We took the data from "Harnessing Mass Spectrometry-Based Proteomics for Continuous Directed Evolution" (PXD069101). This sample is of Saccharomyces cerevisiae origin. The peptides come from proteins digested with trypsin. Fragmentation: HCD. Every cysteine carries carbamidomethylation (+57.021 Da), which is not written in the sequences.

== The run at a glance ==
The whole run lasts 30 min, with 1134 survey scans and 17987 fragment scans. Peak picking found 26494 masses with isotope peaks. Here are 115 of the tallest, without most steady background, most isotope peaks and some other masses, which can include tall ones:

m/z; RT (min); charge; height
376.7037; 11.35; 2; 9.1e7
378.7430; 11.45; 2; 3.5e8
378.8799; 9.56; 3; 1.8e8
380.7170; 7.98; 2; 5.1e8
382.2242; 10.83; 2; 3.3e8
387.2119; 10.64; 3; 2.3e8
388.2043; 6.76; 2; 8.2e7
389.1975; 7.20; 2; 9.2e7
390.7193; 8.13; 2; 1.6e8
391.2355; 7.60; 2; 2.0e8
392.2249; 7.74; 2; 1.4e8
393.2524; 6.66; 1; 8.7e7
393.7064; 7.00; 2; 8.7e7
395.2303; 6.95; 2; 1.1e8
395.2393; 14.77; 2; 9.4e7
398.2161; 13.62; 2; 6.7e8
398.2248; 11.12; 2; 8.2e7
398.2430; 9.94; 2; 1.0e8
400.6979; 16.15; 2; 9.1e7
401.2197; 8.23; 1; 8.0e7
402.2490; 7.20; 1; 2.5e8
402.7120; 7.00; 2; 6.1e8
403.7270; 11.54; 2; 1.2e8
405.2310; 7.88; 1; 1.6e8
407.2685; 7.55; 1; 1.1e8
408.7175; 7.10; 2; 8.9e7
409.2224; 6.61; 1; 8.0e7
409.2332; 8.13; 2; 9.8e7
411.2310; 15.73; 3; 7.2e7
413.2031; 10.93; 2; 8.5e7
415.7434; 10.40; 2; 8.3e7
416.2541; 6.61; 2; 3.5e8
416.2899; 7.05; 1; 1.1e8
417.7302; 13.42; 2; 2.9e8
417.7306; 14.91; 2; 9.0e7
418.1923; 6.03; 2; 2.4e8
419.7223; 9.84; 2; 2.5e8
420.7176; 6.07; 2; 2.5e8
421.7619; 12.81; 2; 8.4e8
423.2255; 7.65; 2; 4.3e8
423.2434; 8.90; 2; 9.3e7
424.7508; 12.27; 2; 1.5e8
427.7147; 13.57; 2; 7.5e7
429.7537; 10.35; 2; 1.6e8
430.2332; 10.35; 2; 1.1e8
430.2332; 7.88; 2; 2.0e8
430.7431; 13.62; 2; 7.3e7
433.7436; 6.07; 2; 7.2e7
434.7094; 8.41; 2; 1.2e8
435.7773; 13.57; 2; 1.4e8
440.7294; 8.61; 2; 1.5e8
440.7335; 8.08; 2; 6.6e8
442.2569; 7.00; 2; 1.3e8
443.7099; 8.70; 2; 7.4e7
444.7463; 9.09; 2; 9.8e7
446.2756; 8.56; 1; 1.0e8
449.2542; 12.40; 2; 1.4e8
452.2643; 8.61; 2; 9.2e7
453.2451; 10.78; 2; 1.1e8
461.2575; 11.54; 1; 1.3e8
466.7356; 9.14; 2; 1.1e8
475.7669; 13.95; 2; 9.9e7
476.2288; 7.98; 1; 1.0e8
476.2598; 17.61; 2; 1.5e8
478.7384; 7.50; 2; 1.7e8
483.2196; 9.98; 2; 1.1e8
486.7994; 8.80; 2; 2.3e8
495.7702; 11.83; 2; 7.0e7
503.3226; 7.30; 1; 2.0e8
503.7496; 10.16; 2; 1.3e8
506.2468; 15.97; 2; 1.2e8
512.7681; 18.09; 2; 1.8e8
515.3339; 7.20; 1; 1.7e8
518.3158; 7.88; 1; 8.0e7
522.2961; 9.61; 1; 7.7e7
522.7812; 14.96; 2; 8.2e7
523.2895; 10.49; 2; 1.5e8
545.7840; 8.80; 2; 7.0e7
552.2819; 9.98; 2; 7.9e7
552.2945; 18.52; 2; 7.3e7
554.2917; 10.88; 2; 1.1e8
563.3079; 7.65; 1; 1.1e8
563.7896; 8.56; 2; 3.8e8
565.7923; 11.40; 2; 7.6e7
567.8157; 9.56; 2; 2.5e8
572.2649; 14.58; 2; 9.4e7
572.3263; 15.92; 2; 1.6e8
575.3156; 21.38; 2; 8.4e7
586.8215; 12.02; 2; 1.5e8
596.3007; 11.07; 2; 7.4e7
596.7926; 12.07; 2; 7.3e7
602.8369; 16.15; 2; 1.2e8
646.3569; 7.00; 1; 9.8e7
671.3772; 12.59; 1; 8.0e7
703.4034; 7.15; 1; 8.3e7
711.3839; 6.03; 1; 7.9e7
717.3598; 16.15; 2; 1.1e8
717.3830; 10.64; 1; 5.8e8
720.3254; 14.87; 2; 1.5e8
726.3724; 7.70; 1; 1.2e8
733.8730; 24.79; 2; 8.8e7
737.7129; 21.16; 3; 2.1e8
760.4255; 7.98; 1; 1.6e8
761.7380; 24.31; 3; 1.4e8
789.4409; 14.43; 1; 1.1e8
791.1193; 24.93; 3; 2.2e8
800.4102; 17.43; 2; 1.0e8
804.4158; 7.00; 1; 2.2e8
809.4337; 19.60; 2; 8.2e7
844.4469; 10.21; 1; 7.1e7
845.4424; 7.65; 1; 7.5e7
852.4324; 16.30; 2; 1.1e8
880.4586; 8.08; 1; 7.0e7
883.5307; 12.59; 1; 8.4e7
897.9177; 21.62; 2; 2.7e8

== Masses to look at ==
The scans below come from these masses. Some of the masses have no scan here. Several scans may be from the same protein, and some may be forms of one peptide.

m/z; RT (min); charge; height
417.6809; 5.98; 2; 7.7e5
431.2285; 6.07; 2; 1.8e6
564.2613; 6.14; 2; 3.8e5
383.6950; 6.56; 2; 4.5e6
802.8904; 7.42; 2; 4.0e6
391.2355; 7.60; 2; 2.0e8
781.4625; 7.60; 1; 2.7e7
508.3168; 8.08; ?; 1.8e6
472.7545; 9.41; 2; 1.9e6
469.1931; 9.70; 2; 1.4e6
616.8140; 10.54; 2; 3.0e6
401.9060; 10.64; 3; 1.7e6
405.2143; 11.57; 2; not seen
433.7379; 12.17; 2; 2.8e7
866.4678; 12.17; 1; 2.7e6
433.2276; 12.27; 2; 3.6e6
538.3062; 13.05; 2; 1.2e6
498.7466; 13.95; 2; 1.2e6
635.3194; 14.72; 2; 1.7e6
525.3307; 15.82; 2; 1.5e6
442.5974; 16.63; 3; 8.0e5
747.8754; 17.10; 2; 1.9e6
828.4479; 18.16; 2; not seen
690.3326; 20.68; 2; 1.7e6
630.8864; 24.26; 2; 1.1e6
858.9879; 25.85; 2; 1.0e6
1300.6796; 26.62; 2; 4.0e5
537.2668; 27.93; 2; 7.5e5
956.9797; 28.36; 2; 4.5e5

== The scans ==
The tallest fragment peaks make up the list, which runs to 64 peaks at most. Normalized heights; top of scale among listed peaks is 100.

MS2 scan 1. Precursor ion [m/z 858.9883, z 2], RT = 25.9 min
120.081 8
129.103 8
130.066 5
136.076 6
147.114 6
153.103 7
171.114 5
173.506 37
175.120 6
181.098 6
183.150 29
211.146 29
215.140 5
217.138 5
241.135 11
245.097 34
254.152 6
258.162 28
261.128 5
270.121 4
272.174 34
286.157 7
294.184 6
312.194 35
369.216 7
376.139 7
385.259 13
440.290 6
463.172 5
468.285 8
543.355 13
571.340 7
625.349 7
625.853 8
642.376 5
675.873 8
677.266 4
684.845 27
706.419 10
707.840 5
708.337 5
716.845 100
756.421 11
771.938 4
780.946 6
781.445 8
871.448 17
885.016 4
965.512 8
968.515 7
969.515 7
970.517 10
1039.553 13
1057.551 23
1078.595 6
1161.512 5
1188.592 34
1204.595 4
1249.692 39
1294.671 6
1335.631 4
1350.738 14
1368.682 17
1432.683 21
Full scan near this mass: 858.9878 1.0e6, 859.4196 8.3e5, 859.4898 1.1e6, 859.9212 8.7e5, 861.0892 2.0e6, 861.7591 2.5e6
Best hit: GVPITPIAFDYPTVVK (almost certain)
Annotated peaks: imm F at 120.081 | a2 at 129.103 | imm Y at 136.076 | y1 at 147.114 | b3 at 254.152 | a5 at 440.290 | b5 at 468.285 | y5 at 543.355 | y11 2+ at 625.349 | y11 2+ isotope at 625.853 | y12 2+ at 675.873 | y6 at 706.419 | y14-H2O 2+ at 771.938 | y14 2+ at 780.946 | y14 2+ isotope at 781.445 | y8 at 968.515 | y8 isotope at 969.515 | y9 at 1039.553 | y11 at 1249.692 | y12 at 1350.738

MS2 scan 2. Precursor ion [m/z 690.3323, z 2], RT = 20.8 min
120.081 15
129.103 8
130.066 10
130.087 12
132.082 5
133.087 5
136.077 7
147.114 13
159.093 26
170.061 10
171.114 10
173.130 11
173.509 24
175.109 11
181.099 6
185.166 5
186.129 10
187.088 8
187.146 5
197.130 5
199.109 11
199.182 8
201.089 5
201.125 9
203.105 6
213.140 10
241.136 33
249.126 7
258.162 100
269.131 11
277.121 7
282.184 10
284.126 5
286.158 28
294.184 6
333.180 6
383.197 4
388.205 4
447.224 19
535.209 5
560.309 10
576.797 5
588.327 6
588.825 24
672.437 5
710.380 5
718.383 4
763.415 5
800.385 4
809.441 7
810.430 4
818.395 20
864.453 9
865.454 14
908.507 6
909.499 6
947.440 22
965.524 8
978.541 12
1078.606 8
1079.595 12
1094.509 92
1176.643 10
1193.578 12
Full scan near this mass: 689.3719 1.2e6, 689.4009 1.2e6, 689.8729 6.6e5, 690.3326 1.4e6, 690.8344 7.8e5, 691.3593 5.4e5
Best hit: WVFEEEINGEK (almost certain)
Annotated peaks: imm F at 120.081 | y1-H2O at 129.103 | y1-NH3 at 130.087 | y1 at 147.114 | imm W at 159.093 | int(FE-CO) at 249.126 | a2 at 258.162 | int(FE) at 277.121 | b2 at 286.158 | y3 at 333.180 | y4 at 447.224 | int(FEEE) at 535.209 | y5 at 560.309 | y7-H2O at 800.385 | y7 at 818.395 | y8 at 947.440 | y9 at 1094.509 | y10 at 1193.578

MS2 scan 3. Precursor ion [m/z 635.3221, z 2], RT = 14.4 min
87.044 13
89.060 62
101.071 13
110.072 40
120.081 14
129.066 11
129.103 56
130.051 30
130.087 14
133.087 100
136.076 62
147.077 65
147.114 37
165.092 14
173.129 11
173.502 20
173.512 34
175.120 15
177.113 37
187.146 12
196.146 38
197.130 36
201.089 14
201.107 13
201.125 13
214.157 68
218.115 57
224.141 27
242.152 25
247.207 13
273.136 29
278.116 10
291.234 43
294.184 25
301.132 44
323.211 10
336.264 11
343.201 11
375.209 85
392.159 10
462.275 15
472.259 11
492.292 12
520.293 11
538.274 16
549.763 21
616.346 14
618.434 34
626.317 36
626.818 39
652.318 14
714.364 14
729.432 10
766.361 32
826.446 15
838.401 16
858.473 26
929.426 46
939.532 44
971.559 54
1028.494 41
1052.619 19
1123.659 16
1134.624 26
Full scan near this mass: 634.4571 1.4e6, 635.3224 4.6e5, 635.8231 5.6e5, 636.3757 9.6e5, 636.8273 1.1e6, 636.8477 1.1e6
Best hit: QIVYNNYPMK (almost certain)
Annotated peaks: a1 at 101.071 | y1-H2O at 129.103 | y1-NH3 at 130.087 | imm Y at 136.076 | y1 at 147.114 | a2 at 214.157 | b2-H2O at 224.141 | b2 at 242.152 | b3-H2O at 323.211 | y3 at 375.209 | int(YNN) at 392.159 | y4 at 538.274 | p-H2O 2+ at 626.317 | p-H2O 2+ isotope at 626.818 | y5 at 652.318 | b6-H2O at 714.364 | y6 at 766.361 | y7 at 929.426 | y8 at 1028.494

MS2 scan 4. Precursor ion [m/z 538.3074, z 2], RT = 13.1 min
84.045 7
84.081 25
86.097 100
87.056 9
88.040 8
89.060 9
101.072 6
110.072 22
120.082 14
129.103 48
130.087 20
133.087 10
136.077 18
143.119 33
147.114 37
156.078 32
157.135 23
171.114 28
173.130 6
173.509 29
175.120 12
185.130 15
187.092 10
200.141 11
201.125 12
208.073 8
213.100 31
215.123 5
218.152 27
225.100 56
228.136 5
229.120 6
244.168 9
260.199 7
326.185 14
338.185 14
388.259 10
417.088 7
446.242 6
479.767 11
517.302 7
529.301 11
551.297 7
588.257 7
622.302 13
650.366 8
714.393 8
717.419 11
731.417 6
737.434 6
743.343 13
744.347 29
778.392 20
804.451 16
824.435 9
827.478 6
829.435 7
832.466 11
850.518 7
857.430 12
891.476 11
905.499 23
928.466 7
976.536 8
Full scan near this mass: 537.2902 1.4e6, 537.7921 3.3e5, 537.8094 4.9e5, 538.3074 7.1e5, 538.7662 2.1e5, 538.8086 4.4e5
Best hit: VATSSLEQLK (almost certain)
Annotated peaks: imm E-H2O at 84.045 | imm K-NH3 at 84.081 | imm L/I at 86.097 | imm Q at 101.072 | y1-H2O at 129.103 | y1-NH3 at 130.087 | a2 at 143.119 | y1 at 147.114 | b2 at 171.114 | a3 at 244.168 | y2 at 260.199 | y3 at 388.259 | y9-H2O 2+ at 479.767 | y4 at 517.302 | p-H2O 2+ at 529.301 | y6 at 717.419 | y7 at 804.451 | y8 at 905.499 | y9 at 976.536

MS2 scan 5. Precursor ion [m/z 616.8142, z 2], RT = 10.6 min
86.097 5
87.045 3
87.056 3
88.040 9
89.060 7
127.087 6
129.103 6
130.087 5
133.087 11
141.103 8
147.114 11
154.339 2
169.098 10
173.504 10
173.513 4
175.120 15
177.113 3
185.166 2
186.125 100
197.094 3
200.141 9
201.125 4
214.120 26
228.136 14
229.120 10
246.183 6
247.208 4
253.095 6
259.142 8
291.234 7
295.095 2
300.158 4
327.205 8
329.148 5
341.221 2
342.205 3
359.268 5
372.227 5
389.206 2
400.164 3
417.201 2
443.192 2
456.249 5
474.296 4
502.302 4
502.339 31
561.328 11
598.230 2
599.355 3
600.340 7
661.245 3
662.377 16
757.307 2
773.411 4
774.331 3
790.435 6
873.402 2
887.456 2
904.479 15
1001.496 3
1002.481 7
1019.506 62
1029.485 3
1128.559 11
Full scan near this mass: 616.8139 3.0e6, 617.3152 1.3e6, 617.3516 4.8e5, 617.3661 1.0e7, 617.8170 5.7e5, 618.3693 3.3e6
Best hit: NVDNQTSDLVK (almost certain)
Annotated peaks: imm L/I at 86.097 | a1 at 87.056 | imm D at 88.040 | y1-H2O at 129.103 | y1-NH3 at 130.087 | y1 at 147.114 | a2 at 186.125 | b2-NH3 at 197.094 | int(DL-CO) at 201.125 | b2 at 214.120 | int(DL) at 229.120 | y2 at 246.183 | b3 at 329.148 | y3 at 359.268 | int(TSDL) at 417.201 | b4 at 443.192 | y4 at 474.296 | y5 at 561.328 | y6 at 662.377 | y7-NH3 at 773.411 | y7 at 790.435 | y8-NH3 at 887.456 | y8 at 904.479 | y9-H2O at 1001.496 | y9-NH3 at 1002.481 | y9 at 1019.506

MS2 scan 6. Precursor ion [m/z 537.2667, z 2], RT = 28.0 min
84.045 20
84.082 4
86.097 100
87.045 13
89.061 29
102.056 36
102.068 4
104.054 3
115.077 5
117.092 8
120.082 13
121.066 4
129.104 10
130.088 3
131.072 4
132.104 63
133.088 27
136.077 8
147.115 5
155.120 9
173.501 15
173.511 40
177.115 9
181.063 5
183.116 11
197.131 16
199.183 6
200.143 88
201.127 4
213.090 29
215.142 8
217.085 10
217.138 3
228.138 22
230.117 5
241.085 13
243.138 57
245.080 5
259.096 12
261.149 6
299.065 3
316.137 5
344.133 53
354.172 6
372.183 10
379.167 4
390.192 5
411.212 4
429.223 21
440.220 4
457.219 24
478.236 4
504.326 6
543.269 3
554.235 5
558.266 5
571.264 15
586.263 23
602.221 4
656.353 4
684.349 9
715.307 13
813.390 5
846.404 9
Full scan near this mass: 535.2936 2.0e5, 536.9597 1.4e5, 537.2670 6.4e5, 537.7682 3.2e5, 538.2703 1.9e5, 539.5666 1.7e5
Best hit: NLPDMIEEL (almost certain)
Annotated peaks: imm E-H2O at 84.045 | imm L/I at 86.097 | imm E at 102.056 | imm M at 104.054 | y1 at 132.104 | a2 at 200.143 | int(PD) at 213.090 | b2 at 228.138 | int(EE-H2O) at 241.085 | y2-H2O at 243.138 | int(EE) at 259.096 | y2 at 261.149 | int(PDM) at 344.133 | y3-H2O at 372.183 | y3 at 390.192 | b4 at 440.220 | int(LPDM) at 457.219 | a5 at 543.269 | b5-NH3 at 554.235 | b5 at 571.264 | int(PDMIE) at 586.263 | a6 at 656.353 | b6 at 684.349 | int(PDMIEE) at 715.307 | b7 at 813.390 | y7 at 846.404

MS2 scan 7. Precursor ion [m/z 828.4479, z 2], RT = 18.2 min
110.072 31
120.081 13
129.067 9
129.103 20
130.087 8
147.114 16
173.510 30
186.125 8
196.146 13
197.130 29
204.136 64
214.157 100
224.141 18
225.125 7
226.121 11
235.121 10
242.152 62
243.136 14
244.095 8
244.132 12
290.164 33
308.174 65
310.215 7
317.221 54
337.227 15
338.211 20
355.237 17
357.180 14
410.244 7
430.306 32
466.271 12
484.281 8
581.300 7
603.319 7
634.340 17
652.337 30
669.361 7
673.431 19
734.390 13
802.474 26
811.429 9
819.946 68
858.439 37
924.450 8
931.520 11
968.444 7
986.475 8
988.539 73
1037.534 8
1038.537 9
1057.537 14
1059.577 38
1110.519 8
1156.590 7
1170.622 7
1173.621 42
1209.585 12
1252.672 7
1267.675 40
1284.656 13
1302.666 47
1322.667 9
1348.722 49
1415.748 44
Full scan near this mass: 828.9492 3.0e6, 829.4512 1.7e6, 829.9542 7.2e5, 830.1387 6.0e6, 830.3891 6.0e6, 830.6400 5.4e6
Best hit: GIHPTIIADSFQSAAK (highly likely)
Annotated peaks: imm H at 110.072 | imm F at 120.081 | y1-H2O at 129.103 | y1-NH3 at 130.087 | y1 at 147.114 | b3-H2O at 290.164 | b3 at 308.174 | y14-H2O 2+ at 734.390 | y9 at 924.450 | y10 at 1037.534 | y10 isotope at 1038.537 | y13 at 1348.722

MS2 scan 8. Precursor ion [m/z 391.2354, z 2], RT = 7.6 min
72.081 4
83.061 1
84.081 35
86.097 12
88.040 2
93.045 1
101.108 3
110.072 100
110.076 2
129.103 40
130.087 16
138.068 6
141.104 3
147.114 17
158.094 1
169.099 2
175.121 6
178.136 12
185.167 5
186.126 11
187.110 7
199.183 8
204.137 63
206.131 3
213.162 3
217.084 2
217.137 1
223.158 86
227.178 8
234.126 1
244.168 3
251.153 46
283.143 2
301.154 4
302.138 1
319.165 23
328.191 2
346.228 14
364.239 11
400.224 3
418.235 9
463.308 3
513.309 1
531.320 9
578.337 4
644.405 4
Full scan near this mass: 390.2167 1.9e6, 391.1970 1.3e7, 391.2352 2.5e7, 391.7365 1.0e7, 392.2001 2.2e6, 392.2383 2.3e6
Best hit: HIIVDGK (almost certain)
Annotated peaks: imm V at 72.081 | imm K-NH3 at 84.081 | imm L/I at 86.097 | imm D at 88.040 | imm K at 101.108 | imm H at 110.072 | y1-H2O at 129.103 | y1-NH3 at 130.087 | y1 at 147.114 | int(IV-CO) at 185.167 | y2-H2O at 186.126 | y2-NH3 at 187.110 | int(II-CO) at 199.183 | y2 at 204.137 | int(IV) at 213.162 | a2 at 223.158 | int(II) at 227.178 | b2 at 251.153 | y3-H2O at 301.154 | y3-NH3 at 302.138 | y3 at 319.165 | int(IVD) at 328.191 | b3-H2O at 346.228 | b3 at 364.239 | y4-H2O at 400.224 | y4 at 418.235 | b4 at 463.308 | y5-H2O at 513.309 | y5 at 531.320 | b5 at 578.337 | y6 at 644.405

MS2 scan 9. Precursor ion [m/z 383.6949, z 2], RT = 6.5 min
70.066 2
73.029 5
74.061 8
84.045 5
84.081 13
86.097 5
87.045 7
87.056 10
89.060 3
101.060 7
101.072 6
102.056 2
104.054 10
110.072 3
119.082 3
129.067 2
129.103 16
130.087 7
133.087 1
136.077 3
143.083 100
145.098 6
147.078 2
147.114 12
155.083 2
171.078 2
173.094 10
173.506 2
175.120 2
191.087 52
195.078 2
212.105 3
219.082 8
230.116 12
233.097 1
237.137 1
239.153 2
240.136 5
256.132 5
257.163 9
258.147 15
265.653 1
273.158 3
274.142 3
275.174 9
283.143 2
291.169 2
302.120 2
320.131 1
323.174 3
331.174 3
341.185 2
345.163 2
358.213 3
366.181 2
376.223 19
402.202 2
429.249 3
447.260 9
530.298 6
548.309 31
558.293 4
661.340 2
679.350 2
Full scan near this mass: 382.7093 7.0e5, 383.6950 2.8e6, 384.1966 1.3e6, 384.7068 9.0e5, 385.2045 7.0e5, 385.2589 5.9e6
Best hit: SMTATQK (almost certain)
Annotated peaks: imm T at 74.061 | imm Q-NH3 at 84.045 | imm K-NH3 at 84.081 | imm Q at 101.072 | imm M at 104.054 | y1-H2O at 129.103 | y1-NH3 at 130.087 | y1 at 147.114 | a2 at 191.087 | b2 at 219.082 | int(TAT-H2O) at 256.132 | y2-H2O at 257.163 | y2-NH3 at 258.147 | y5-H2O 2+ at 265.653 | int(TAT) at 274.142 | y2 at 275.174 | b3-H2O at 302.120 | b3 at 320.131 | y6-H2O 2+ at 331.174 | y3-H2O at 358.213 | y3 at 376.223 | int(TATQ) at 402.202 | y4-H2O at 429.249 | y4 at 447.260 | y5-H2O at 530.298 | y5 at 548.309 | y6-H2O at 661.340 | y6 at 679.350

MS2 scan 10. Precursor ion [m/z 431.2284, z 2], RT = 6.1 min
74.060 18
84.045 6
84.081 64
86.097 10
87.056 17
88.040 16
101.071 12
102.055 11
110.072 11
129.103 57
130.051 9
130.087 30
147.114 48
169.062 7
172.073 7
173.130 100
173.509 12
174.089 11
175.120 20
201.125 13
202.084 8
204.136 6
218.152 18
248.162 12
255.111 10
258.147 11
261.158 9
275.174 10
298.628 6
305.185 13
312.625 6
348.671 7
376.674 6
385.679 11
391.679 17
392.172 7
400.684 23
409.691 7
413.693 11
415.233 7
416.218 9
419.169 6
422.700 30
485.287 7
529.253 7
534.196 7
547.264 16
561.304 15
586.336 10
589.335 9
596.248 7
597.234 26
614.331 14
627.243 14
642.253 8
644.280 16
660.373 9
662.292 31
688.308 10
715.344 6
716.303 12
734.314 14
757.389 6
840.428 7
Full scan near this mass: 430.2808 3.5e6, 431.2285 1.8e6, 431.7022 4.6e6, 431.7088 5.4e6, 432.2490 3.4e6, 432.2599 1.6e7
Best hit: NSANTVQK (highly likely)
Annotated peaks: imm T at 74.060 | imm Q-NH3 at 84.045 | imm K-NH3 at 84.081 | a1 at 87.056 | imm Q at 101.071 | y1-H2O at 129.103 | y1-NH3 at 130.087 | y1 at 147.114 | a2 at 174.089 | b2 at 202.084 | b3-H2O at 255.111 | y2-NH3 at 258.147 | y2 at 275.174 | y5 at 589.335 | y6 at 660.373 | b7 at 715.344

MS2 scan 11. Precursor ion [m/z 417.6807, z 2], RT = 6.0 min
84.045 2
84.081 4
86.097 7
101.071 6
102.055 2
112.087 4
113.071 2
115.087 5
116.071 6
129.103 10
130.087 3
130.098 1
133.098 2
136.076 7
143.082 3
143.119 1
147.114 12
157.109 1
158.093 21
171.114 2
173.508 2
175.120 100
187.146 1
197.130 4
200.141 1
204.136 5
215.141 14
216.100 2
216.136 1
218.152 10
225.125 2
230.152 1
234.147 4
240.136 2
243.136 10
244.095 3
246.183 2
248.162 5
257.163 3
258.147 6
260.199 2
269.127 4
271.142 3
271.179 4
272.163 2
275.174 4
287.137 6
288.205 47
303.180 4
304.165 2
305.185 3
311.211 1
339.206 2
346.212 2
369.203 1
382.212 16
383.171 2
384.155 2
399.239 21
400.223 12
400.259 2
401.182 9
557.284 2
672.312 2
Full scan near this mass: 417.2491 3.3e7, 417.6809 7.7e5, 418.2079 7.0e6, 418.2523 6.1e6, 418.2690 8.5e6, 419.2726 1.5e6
Best hit: NEEEDAK (more likely than not)
Annotated peaks: imm E-H2O at 84.045 | imm K-NH3 at 84.081 | imm E at 102.055 | y1-H2O at 129.103 | y1-NH3 at 130.087 | y1 at 147.114 | y2-H2O at 200.141 | a2 at 216.100 | y2 at 218.152 | b2 at 244.095

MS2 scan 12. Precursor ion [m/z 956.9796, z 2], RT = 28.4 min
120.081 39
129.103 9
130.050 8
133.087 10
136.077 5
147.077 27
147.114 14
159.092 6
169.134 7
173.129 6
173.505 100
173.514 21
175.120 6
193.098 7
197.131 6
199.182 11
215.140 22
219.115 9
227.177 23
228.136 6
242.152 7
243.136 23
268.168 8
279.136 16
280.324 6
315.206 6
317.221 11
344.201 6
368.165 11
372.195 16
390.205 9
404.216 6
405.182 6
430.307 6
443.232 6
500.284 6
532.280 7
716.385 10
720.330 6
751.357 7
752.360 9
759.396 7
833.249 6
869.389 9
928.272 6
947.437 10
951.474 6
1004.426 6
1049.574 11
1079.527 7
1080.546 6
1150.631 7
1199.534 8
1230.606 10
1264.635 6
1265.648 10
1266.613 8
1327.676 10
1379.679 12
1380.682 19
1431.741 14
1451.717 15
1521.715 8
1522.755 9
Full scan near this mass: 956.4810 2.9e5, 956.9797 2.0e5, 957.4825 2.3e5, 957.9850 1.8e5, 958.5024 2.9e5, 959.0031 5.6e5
Best hit: no confident match

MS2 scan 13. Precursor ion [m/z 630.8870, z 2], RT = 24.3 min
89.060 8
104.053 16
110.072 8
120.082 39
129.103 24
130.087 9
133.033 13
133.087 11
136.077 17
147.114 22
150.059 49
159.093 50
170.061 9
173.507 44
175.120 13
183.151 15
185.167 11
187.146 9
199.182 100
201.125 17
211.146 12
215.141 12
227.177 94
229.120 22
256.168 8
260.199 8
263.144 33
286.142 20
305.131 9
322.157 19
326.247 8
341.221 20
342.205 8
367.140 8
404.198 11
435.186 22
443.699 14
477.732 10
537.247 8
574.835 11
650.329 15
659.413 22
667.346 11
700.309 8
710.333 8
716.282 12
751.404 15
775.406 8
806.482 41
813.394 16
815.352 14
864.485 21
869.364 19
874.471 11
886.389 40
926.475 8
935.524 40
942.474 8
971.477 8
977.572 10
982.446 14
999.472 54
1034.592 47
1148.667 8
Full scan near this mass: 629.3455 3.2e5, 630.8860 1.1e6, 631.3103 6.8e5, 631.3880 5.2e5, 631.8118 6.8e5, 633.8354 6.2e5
Best hit: ILVEFGTQILK (almost certain)
Annotated peaks: imm F at 120.082 | y1-H2O at 129.103 | y1-NH3 at 130.087 | y1 at 147.114 | a2 at 199.182 | b2 at 227.177 | y2 at 260.199 | b3 at 326.247 | int(LVE) at 342.205 | y6 at 659.413 | y7 at 806.482 | y8 at 935.524 | y9 at 1034.592

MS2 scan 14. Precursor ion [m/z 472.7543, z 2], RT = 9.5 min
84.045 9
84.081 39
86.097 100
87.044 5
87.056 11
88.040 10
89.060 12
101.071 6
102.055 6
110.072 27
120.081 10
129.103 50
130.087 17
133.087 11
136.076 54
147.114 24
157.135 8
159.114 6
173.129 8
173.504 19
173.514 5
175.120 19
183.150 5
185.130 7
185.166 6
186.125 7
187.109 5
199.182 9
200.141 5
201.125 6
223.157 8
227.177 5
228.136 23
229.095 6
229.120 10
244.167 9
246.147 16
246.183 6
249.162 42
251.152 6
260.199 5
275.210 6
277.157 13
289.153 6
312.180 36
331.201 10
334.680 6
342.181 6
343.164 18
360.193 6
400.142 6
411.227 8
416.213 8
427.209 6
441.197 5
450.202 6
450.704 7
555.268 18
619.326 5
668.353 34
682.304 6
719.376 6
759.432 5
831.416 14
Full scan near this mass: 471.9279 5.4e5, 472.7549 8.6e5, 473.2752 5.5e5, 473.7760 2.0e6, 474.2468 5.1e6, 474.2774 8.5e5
Best hit: LYLQDHR (almost certain)
Annotated peaks: imm Q-NH3 at 84.045 | imm L/I at 86.097 | imm D at 88.040 | imm Q at 101.071 | imm H at 110.072 | imm Y at 136.076 | y1 at 175.120 | a2 at 249.162 | b2 at 277.157 | y2 at 312.180 | y5 2+ at 334.680 | y6 2+ at 416.213 | y3 at 427.209 | y4 at 555.268 | y5 at 668.353 | y6 at 831.416

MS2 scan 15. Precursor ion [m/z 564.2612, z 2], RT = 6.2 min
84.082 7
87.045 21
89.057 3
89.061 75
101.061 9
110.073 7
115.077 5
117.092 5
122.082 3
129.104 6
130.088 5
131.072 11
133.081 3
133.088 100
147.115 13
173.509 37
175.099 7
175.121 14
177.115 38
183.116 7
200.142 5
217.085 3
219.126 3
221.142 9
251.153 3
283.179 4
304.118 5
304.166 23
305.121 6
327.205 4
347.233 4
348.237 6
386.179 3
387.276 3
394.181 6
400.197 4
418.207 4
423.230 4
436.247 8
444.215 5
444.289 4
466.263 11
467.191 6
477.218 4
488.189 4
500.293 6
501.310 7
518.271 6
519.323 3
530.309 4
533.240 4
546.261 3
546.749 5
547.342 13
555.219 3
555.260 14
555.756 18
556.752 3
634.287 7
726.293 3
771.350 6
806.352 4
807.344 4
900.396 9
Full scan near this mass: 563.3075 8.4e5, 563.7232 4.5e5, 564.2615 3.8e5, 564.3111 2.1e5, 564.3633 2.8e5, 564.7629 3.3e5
Best hit: QVEHTNDER (almost certain)
Annotated peaks: imm H at 110.073 | y1 at 175.121 | a2 at 200.142 | y2 at 304.166 | y6 2+ at 386.179 | b4-NH3 at 477.218 | y4 at 533.240 | p-H2O 2+ at 555.260 | p-NH3 2+ at 555.756 | y5 at 634.287 | y6 at 771.350 | b7-H2O at 806.352 | b7-NH3 at 807.344 | y7 at 900.396

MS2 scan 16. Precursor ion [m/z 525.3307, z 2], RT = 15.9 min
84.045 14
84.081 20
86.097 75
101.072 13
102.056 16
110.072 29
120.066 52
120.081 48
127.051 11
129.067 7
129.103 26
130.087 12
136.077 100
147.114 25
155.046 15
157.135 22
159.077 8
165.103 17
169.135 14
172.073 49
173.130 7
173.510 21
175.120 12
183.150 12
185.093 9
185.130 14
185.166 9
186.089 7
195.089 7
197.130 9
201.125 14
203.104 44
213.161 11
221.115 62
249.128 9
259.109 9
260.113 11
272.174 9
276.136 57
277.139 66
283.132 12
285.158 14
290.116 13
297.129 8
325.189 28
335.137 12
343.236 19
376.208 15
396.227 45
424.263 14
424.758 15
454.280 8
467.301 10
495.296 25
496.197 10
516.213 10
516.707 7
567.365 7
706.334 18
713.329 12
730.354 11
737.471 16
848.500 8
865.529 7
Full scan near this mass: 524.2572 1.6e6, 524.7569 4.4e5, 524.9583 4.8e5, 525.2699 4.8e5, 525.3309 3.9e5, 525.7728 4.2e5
Best hit: LAQGLLHLGK (almost certain)
Annotated peaks: imm Q-NH3 at 84.045 | imm K-NH3 at 84.081 | imm L/I at 86.097 | imm Q at 101.072 | imm H at 110.072 | y1-H2O at 129.103 | y1-NH3 at 130.087 | y1 at 147.114 | a2 at 157.135 | b2 at 185.130 | y8-NH3 2+ at 424.758 | y4 at 454.280 | y5 at 567.365 | y7 at 737.471 | y8-NH3 at 848.500 | y8 at 865.529

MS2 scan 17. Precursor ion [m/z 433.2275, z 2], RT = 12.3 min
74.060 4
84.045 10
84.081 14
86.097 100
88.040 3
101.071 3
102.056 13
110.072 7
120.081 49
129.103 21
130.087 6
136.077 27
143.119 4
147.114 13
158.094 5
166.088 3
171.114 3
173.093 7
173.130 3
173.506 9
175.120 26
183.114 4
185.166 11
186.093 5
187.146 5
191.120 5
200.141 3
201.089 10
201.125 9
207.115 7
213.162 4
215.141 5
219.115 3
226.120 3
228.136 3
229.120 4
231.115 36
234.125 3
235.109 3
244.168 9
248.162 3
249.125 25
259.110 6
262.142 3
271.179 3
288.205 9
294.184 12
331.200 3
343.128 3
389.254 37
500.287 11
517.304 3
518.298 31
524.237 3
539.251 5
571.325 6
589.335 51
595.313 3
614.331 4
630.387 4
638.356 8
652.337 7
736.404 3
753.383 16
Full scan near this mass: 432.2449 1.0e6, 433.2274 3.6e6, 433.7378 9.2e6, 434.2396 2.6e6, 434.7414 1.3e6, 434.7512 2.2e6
Best hit: EFAETLR (almost certain)
Annotated peaks: imm T at 74.060 | imm E-H2O at 84.045 | imm L/I at 86.097 | a1 at 102.056 | imm F at 120.081 | y1-NH3 at 158.094 | int(AE-CO) at 173.093 | y1 at 175.120 | int(TL-CO) at 187.146 | int(FA-CO) at 191.120 | int(AE) at 201.089 | int(TL) at 215.141 | int(FA) at 219.115 | a2 at 249.125 | b2-H2O at 259.110 | y2-NH3 at 271.179 | y2 at 288.205 | y3 at 389.254 | y4-H2O at 500.287 | y4 at 518.298 | y5-H2O at 571.325 | y5 at 589.335 | y6 at 736.404

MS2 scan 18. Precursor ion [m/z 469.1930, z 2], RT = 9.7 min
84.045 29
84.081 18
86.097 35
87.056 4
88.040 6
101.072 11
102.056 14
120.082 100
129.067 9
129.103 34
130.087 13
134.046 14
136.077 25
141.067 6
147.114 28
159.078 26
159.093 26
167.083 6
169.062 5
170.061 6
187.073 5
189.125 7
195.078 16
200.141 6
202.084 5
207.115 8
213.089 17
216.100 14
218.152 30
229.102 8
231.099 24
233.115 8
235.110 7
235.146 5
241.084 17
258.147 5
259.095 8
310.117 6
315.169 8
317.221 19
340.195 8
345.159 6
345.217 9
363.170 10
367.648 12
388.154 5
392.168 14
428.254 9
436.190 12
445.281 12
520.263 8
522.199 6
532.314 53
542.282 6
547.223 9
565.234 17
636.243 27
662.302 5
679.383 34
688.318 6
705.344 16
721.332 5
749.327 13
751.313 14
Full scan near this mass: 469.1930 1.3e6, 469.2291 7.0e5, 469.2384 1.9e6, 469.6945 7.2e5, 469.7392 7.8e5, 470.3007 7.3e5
Best hit: DAWECEK (highly likely)
Annotated peaks: imm E-H2O at 84.045 | imm K-NH3 at 84.081 | a1 at 88.040 | imm E at 102.056 | y1-H2O at 129.103 | y1-NH3 at 130.087 | y1 at 147.114 | a2 at 159.078 | imm W at 159.093 | b2-H2O at 169.062 | b2 at 187.073 | y2-H2O at 258.147 | a3 at 345.159 | y5-NH3 2+ at 367.648 | y3 at 436.190 | y4-H2O at 547.223 | y4 at 565.234 | y5 at 751.313

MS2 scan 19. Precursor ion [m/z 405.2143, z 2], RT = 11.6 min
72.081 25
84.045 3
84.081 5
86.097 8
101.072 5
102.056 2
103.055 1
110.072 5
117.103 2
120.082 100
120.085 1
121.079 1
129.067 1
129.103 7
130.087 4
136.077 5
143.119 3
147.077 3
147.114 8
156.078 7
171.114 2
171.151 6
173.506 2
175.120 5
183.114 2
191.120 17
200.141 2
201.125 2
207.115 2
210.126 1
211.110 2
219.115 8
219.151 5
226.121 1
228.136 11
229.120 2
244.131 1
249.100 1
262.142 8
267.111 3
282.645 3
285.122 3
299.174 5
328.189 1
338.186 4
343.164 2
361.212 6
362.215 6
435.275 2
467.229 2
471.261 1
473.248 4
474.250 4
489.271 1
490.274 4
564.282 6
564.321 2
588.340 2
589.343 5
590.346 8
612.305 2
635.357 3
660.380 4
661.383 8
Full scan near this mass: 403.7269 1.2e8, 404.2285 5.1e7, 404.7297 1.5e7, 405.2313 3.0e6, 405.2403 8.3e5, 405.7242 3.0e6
Best hit: SSAEFLR (highly likely)
Annotated peaks: imm E-H2O at 84.045 | imm L/I at 86.097 | imm E at 102.056 | imm F at 120.082 | a2 at 147.077 | y1 at 175.120 | y3 at 435.275 | y4 at 564.321 | y5 at 635.357

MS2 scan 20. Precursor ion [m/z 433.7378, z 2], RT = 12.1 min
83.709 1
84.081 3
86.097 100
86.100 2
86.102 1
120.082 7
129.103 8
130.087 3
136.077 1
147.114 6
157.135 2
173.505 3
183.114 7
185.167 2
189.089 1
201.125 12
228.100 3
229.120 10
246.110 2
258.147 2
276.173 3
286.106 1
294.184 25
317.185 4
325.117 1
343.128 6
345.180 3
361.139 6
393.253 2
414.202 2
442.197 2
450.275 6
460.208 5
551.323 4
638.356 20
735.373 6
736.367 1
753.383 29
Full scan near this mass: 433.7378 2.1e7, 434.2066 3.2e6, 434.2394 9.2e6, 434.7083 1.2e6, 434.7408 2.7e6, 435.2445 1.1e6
Best hit: IDSTGVFK (almost certain)
Annotated peaks: imm K-NH3 at 84.081 | imm L/I at 86.097 | imm F at 120.082 | y1-H2O at 129.103 | y1-NH3 at 130.087 | y1 at 147.114 | int(ST) at 189.089 | a2 at 201.125 | int(STG-H2O) at 228.100 | b2 at 229.120 | int(STG) at 246.110 | int(TGV) at 258.147 | y2-H2O at 276.173 | y2 at 294.184 | int(STGV) at 345.180 | int(DSTG) at 361.139 | y3 at 393.253 | y4 at 450.275 | y5 at 551.323 | y6 at 638.356 | y7-H2O at 735.373 | y7 at 753.383

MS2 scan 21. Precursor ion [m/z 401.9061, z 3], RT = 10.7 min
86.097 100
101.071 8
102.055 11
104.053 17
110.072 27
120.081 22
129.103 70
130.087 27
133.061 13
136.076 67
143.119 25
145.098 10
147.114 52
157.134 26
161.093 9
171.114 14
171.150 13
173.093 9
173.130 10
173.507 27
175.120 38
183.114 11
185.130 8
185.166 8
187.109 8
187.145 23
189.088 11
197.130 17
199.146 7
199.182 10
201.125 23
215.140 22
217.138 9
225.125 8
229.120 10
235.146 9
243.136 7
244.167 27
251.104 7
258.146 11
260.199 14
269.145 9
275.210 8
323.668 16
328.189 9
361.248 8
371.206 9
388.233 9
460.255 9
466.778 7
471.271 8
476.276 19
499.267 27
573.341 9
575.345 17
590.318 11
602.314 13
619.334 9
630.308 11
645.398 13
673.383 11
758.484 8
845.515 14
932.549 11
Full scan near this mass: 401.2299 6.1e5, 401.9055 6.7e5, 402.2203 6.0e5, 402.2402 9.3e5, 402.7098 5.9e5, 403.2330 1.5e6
Against scan 4, the neutral mass is about 128.10 Da heavier. Shared peaks include scan 4's b2 and y1. Moved by the same mass: scan 4's y4 to 645.398 (y5 here), y6 to 845.515 (y7 here), y7 to 932.549 (y8 here).
Best hit: VATSSLEQLKK (almost certain)
Annotated peaks: imm L/I at 86.097 | imm Q at 101.071 | imm E at 102.055 | y1-H2O at 129.103 | y1-NH3 at 130.087 | a2 at 143.119 | y1 at 147.114 | b2 at 171.114 | a3 at 244.167 | y2 at 275.210 | y8 2+ at 466.778 | y5 at 645.398 | y6 at 758.484 | y7 at 845.515 | y8 at 932.549

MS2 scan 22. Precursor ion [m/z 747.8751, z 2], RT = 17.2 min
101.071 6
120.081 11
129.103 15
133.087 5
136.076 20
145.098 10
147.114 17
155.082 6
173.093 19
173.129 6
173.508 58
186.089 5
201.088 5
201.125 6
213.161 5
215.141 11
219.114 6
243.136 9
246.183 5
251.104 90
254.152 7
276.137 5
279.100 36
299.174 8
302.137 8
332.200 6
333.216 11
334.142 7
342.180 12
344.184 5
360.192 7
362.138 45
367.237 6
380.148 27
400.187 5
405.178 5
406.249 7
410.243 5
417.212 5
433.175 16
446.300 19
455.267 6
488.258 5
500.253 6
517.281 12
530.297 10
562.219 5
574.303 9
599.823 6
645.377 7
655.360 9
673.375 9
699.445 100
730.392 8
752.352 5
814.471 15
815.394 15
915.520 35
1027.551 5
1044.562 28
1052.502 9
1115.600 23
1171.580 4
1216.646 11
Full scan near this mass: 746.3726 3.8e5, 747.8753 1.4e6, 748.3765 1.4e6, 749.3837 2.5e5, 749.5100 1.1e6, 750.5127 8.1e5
Best hit: DYTAETDPGVLSVK (almost certain)
Annotated peaks: y1-H2O at 129.103 | imm Y at 136.076 | int(TA-CO) at 145.098 | y1 at 147.114 | int(PG) at 155.082 | int(TA) at 173.093 | int(LS-CO) at 173.129 | int(AE) at 201.088 | int(LS) at 201.125 | int(VL) at 213.161 | y2 at 246.183 | a2 at 251.104 | int(PGV) at 254.152 | b2 at 279.100 | int(TAE) at 302.137 | y3 at 333.216 | b3-H2O at 362.138 | int(PGVL) at 367.237 | b3 at 380.148 | b4-H2O at 433.175 | y4 at 446.300 | b5-H2O at 562.219 | y12-H2O 2+ at 599.823 | y7 at 699.445 | y8 at 814.471 | y9 at 915.520 | y10 at 1044.562 | y11 at 1115.600 | y12 at 1216.646

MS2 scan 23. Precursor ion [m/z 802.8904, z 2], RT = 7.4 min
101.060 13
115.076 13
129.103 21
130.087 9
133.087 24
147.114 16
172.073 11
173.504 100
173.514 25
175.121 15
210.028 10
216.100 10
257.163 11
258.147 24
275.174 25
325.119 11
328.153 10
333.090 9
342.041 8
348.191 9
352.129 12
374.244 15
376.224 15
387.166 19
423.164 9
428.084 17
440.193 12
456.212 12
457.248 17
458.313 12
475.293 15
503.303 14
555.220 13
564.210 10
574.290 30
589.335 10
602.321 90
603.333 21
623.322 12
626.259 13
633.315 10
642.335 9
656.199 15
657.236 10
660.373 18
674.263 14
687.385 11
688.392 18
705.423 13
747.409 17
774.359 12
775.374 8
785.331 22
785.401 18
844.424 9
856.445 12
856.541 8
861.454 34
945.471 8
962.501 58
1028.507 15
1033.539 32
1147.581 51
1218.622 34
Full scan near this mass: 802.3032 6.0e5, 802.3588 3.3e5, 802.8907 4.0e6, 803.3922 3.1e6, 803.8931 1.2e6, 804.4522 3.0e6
Relative to scan 10, this peptide measures about 743.32 Da heavier. The peaks in common include that scan's y1, y2, y5 and y6.
Best hit: GNNTANATNSANTVQK (almost certain)
Annotated peaks: y1-H2O at 129.103 | y1-NH3 at 130.087 | y1 at 147.114 | b2 at 172.073 | int(NT) at 216.100 | y2-H2O at 257.163 | y2-NH3 at 258.147 | y2 at 275.174 | y3 at 374.244 | b4 at 387.166 | b5-H2O at 440.193 | y4 at 475.293 | b6-NH3 at 555.220 | y11 2+ at 574.290 | y5 at 589.335 | b7-NH3 at 626.259 | y6 at 660.373 | y7 at 747.409 | y8-NH3 at 844.424 | y8 at 861.454 | y9-NH3 at 945.471 | y9 at 962.501 | y10 at 1033.539 | y11 at 1147.581 | y12 at 1218.622

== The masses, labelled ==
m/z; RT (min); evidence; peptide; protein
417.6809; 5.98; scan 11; NEEEDAK (uncertain); RPL31A (or a close relative), if the peptide is right
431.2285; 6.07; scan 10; NSANTVQK; STM1
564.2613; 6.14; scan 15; QVEHTNDER; TPK1 (or a close relative)
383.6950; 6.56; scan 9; SMTATQK; TDH2 (or a close relative)
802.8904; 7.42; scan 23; GNNTANATNSANTVQK; STM1
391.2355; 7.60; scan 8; HIIVDGK; TDH3
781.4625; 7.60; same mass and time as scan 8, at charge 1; HIIVDGK; TDH3
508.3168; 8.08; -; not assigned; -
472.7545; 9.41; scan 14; LYLQDHR; ABF2
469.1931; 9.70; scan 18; DAWECEK; GPD1
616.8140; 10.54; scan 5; NVDNQTSDLVK; RPS17B (or a close relative)
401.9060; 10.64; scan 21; VATSSLEQLKK; NQM1
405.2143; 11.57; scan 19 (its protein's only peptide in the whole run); SSAEFLR; YLR257W (rests on one peptide)
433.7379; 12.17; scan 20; IDSTGVFK; TDH3 (or a close relative)
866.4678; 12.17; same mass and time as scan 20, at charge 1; IDSTGVFK; TDH3 (or a close relative)
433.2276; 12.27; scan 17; EFAETLR; LAP3
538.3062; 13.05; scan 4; VATSSLEQLK; NQM1
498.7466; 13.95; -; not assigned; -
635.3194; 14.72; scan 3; QIVYNNYPMK; GPD1
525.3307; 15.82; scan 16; LAQGLLHLGK; RPN1
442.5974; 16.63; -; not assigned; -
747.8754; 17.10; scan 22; DYTAETDPGVLSVK; NQM1
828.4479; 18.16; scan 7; GIHPTIIADSFQSAAK; CCT4
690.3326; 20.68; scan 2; WVFEEEINGEK; GPD1
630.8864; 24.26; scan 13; ILVEFGTQILK; NQM1
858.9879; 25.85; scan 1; GVPITPIAFDYPTVVK; SER1
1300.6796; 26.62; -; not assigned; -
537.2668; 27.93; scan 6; NLPDMIEEL; GPD1
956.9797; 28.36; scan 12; not assigned; -

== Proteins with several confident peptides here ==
- Scans 2, 3, 6 and 18: 4 peptides of Glycerol-3-phosphate dehydrogenase [NAD(+)] 1 (GPD1, Q00055). These scans cover residues 71-81, 324-330 and 368-386 of its 391 residues.
- Scans 4, 13, 21 and 22: 4 peptides of Transaldolase NQM1 (NQM1, P53228). These scans cover residues 11-21, 89-99 and 206-219 of its 333 residues.
- Scans 8 and 20: 2 peptides of Glyceraldehyde-3-phosphate dehydrogenase 3 (TDH3, P00359). These scans cover residues 64-70 and 94-101 of its 332 residues. 1 of the peptides could also come from a close relative.
- Scans 10 and 23: 2 peptides of Suppressor protein STM1 (STM1, P39015). These scans cover residues 245-260 of its 273 residues.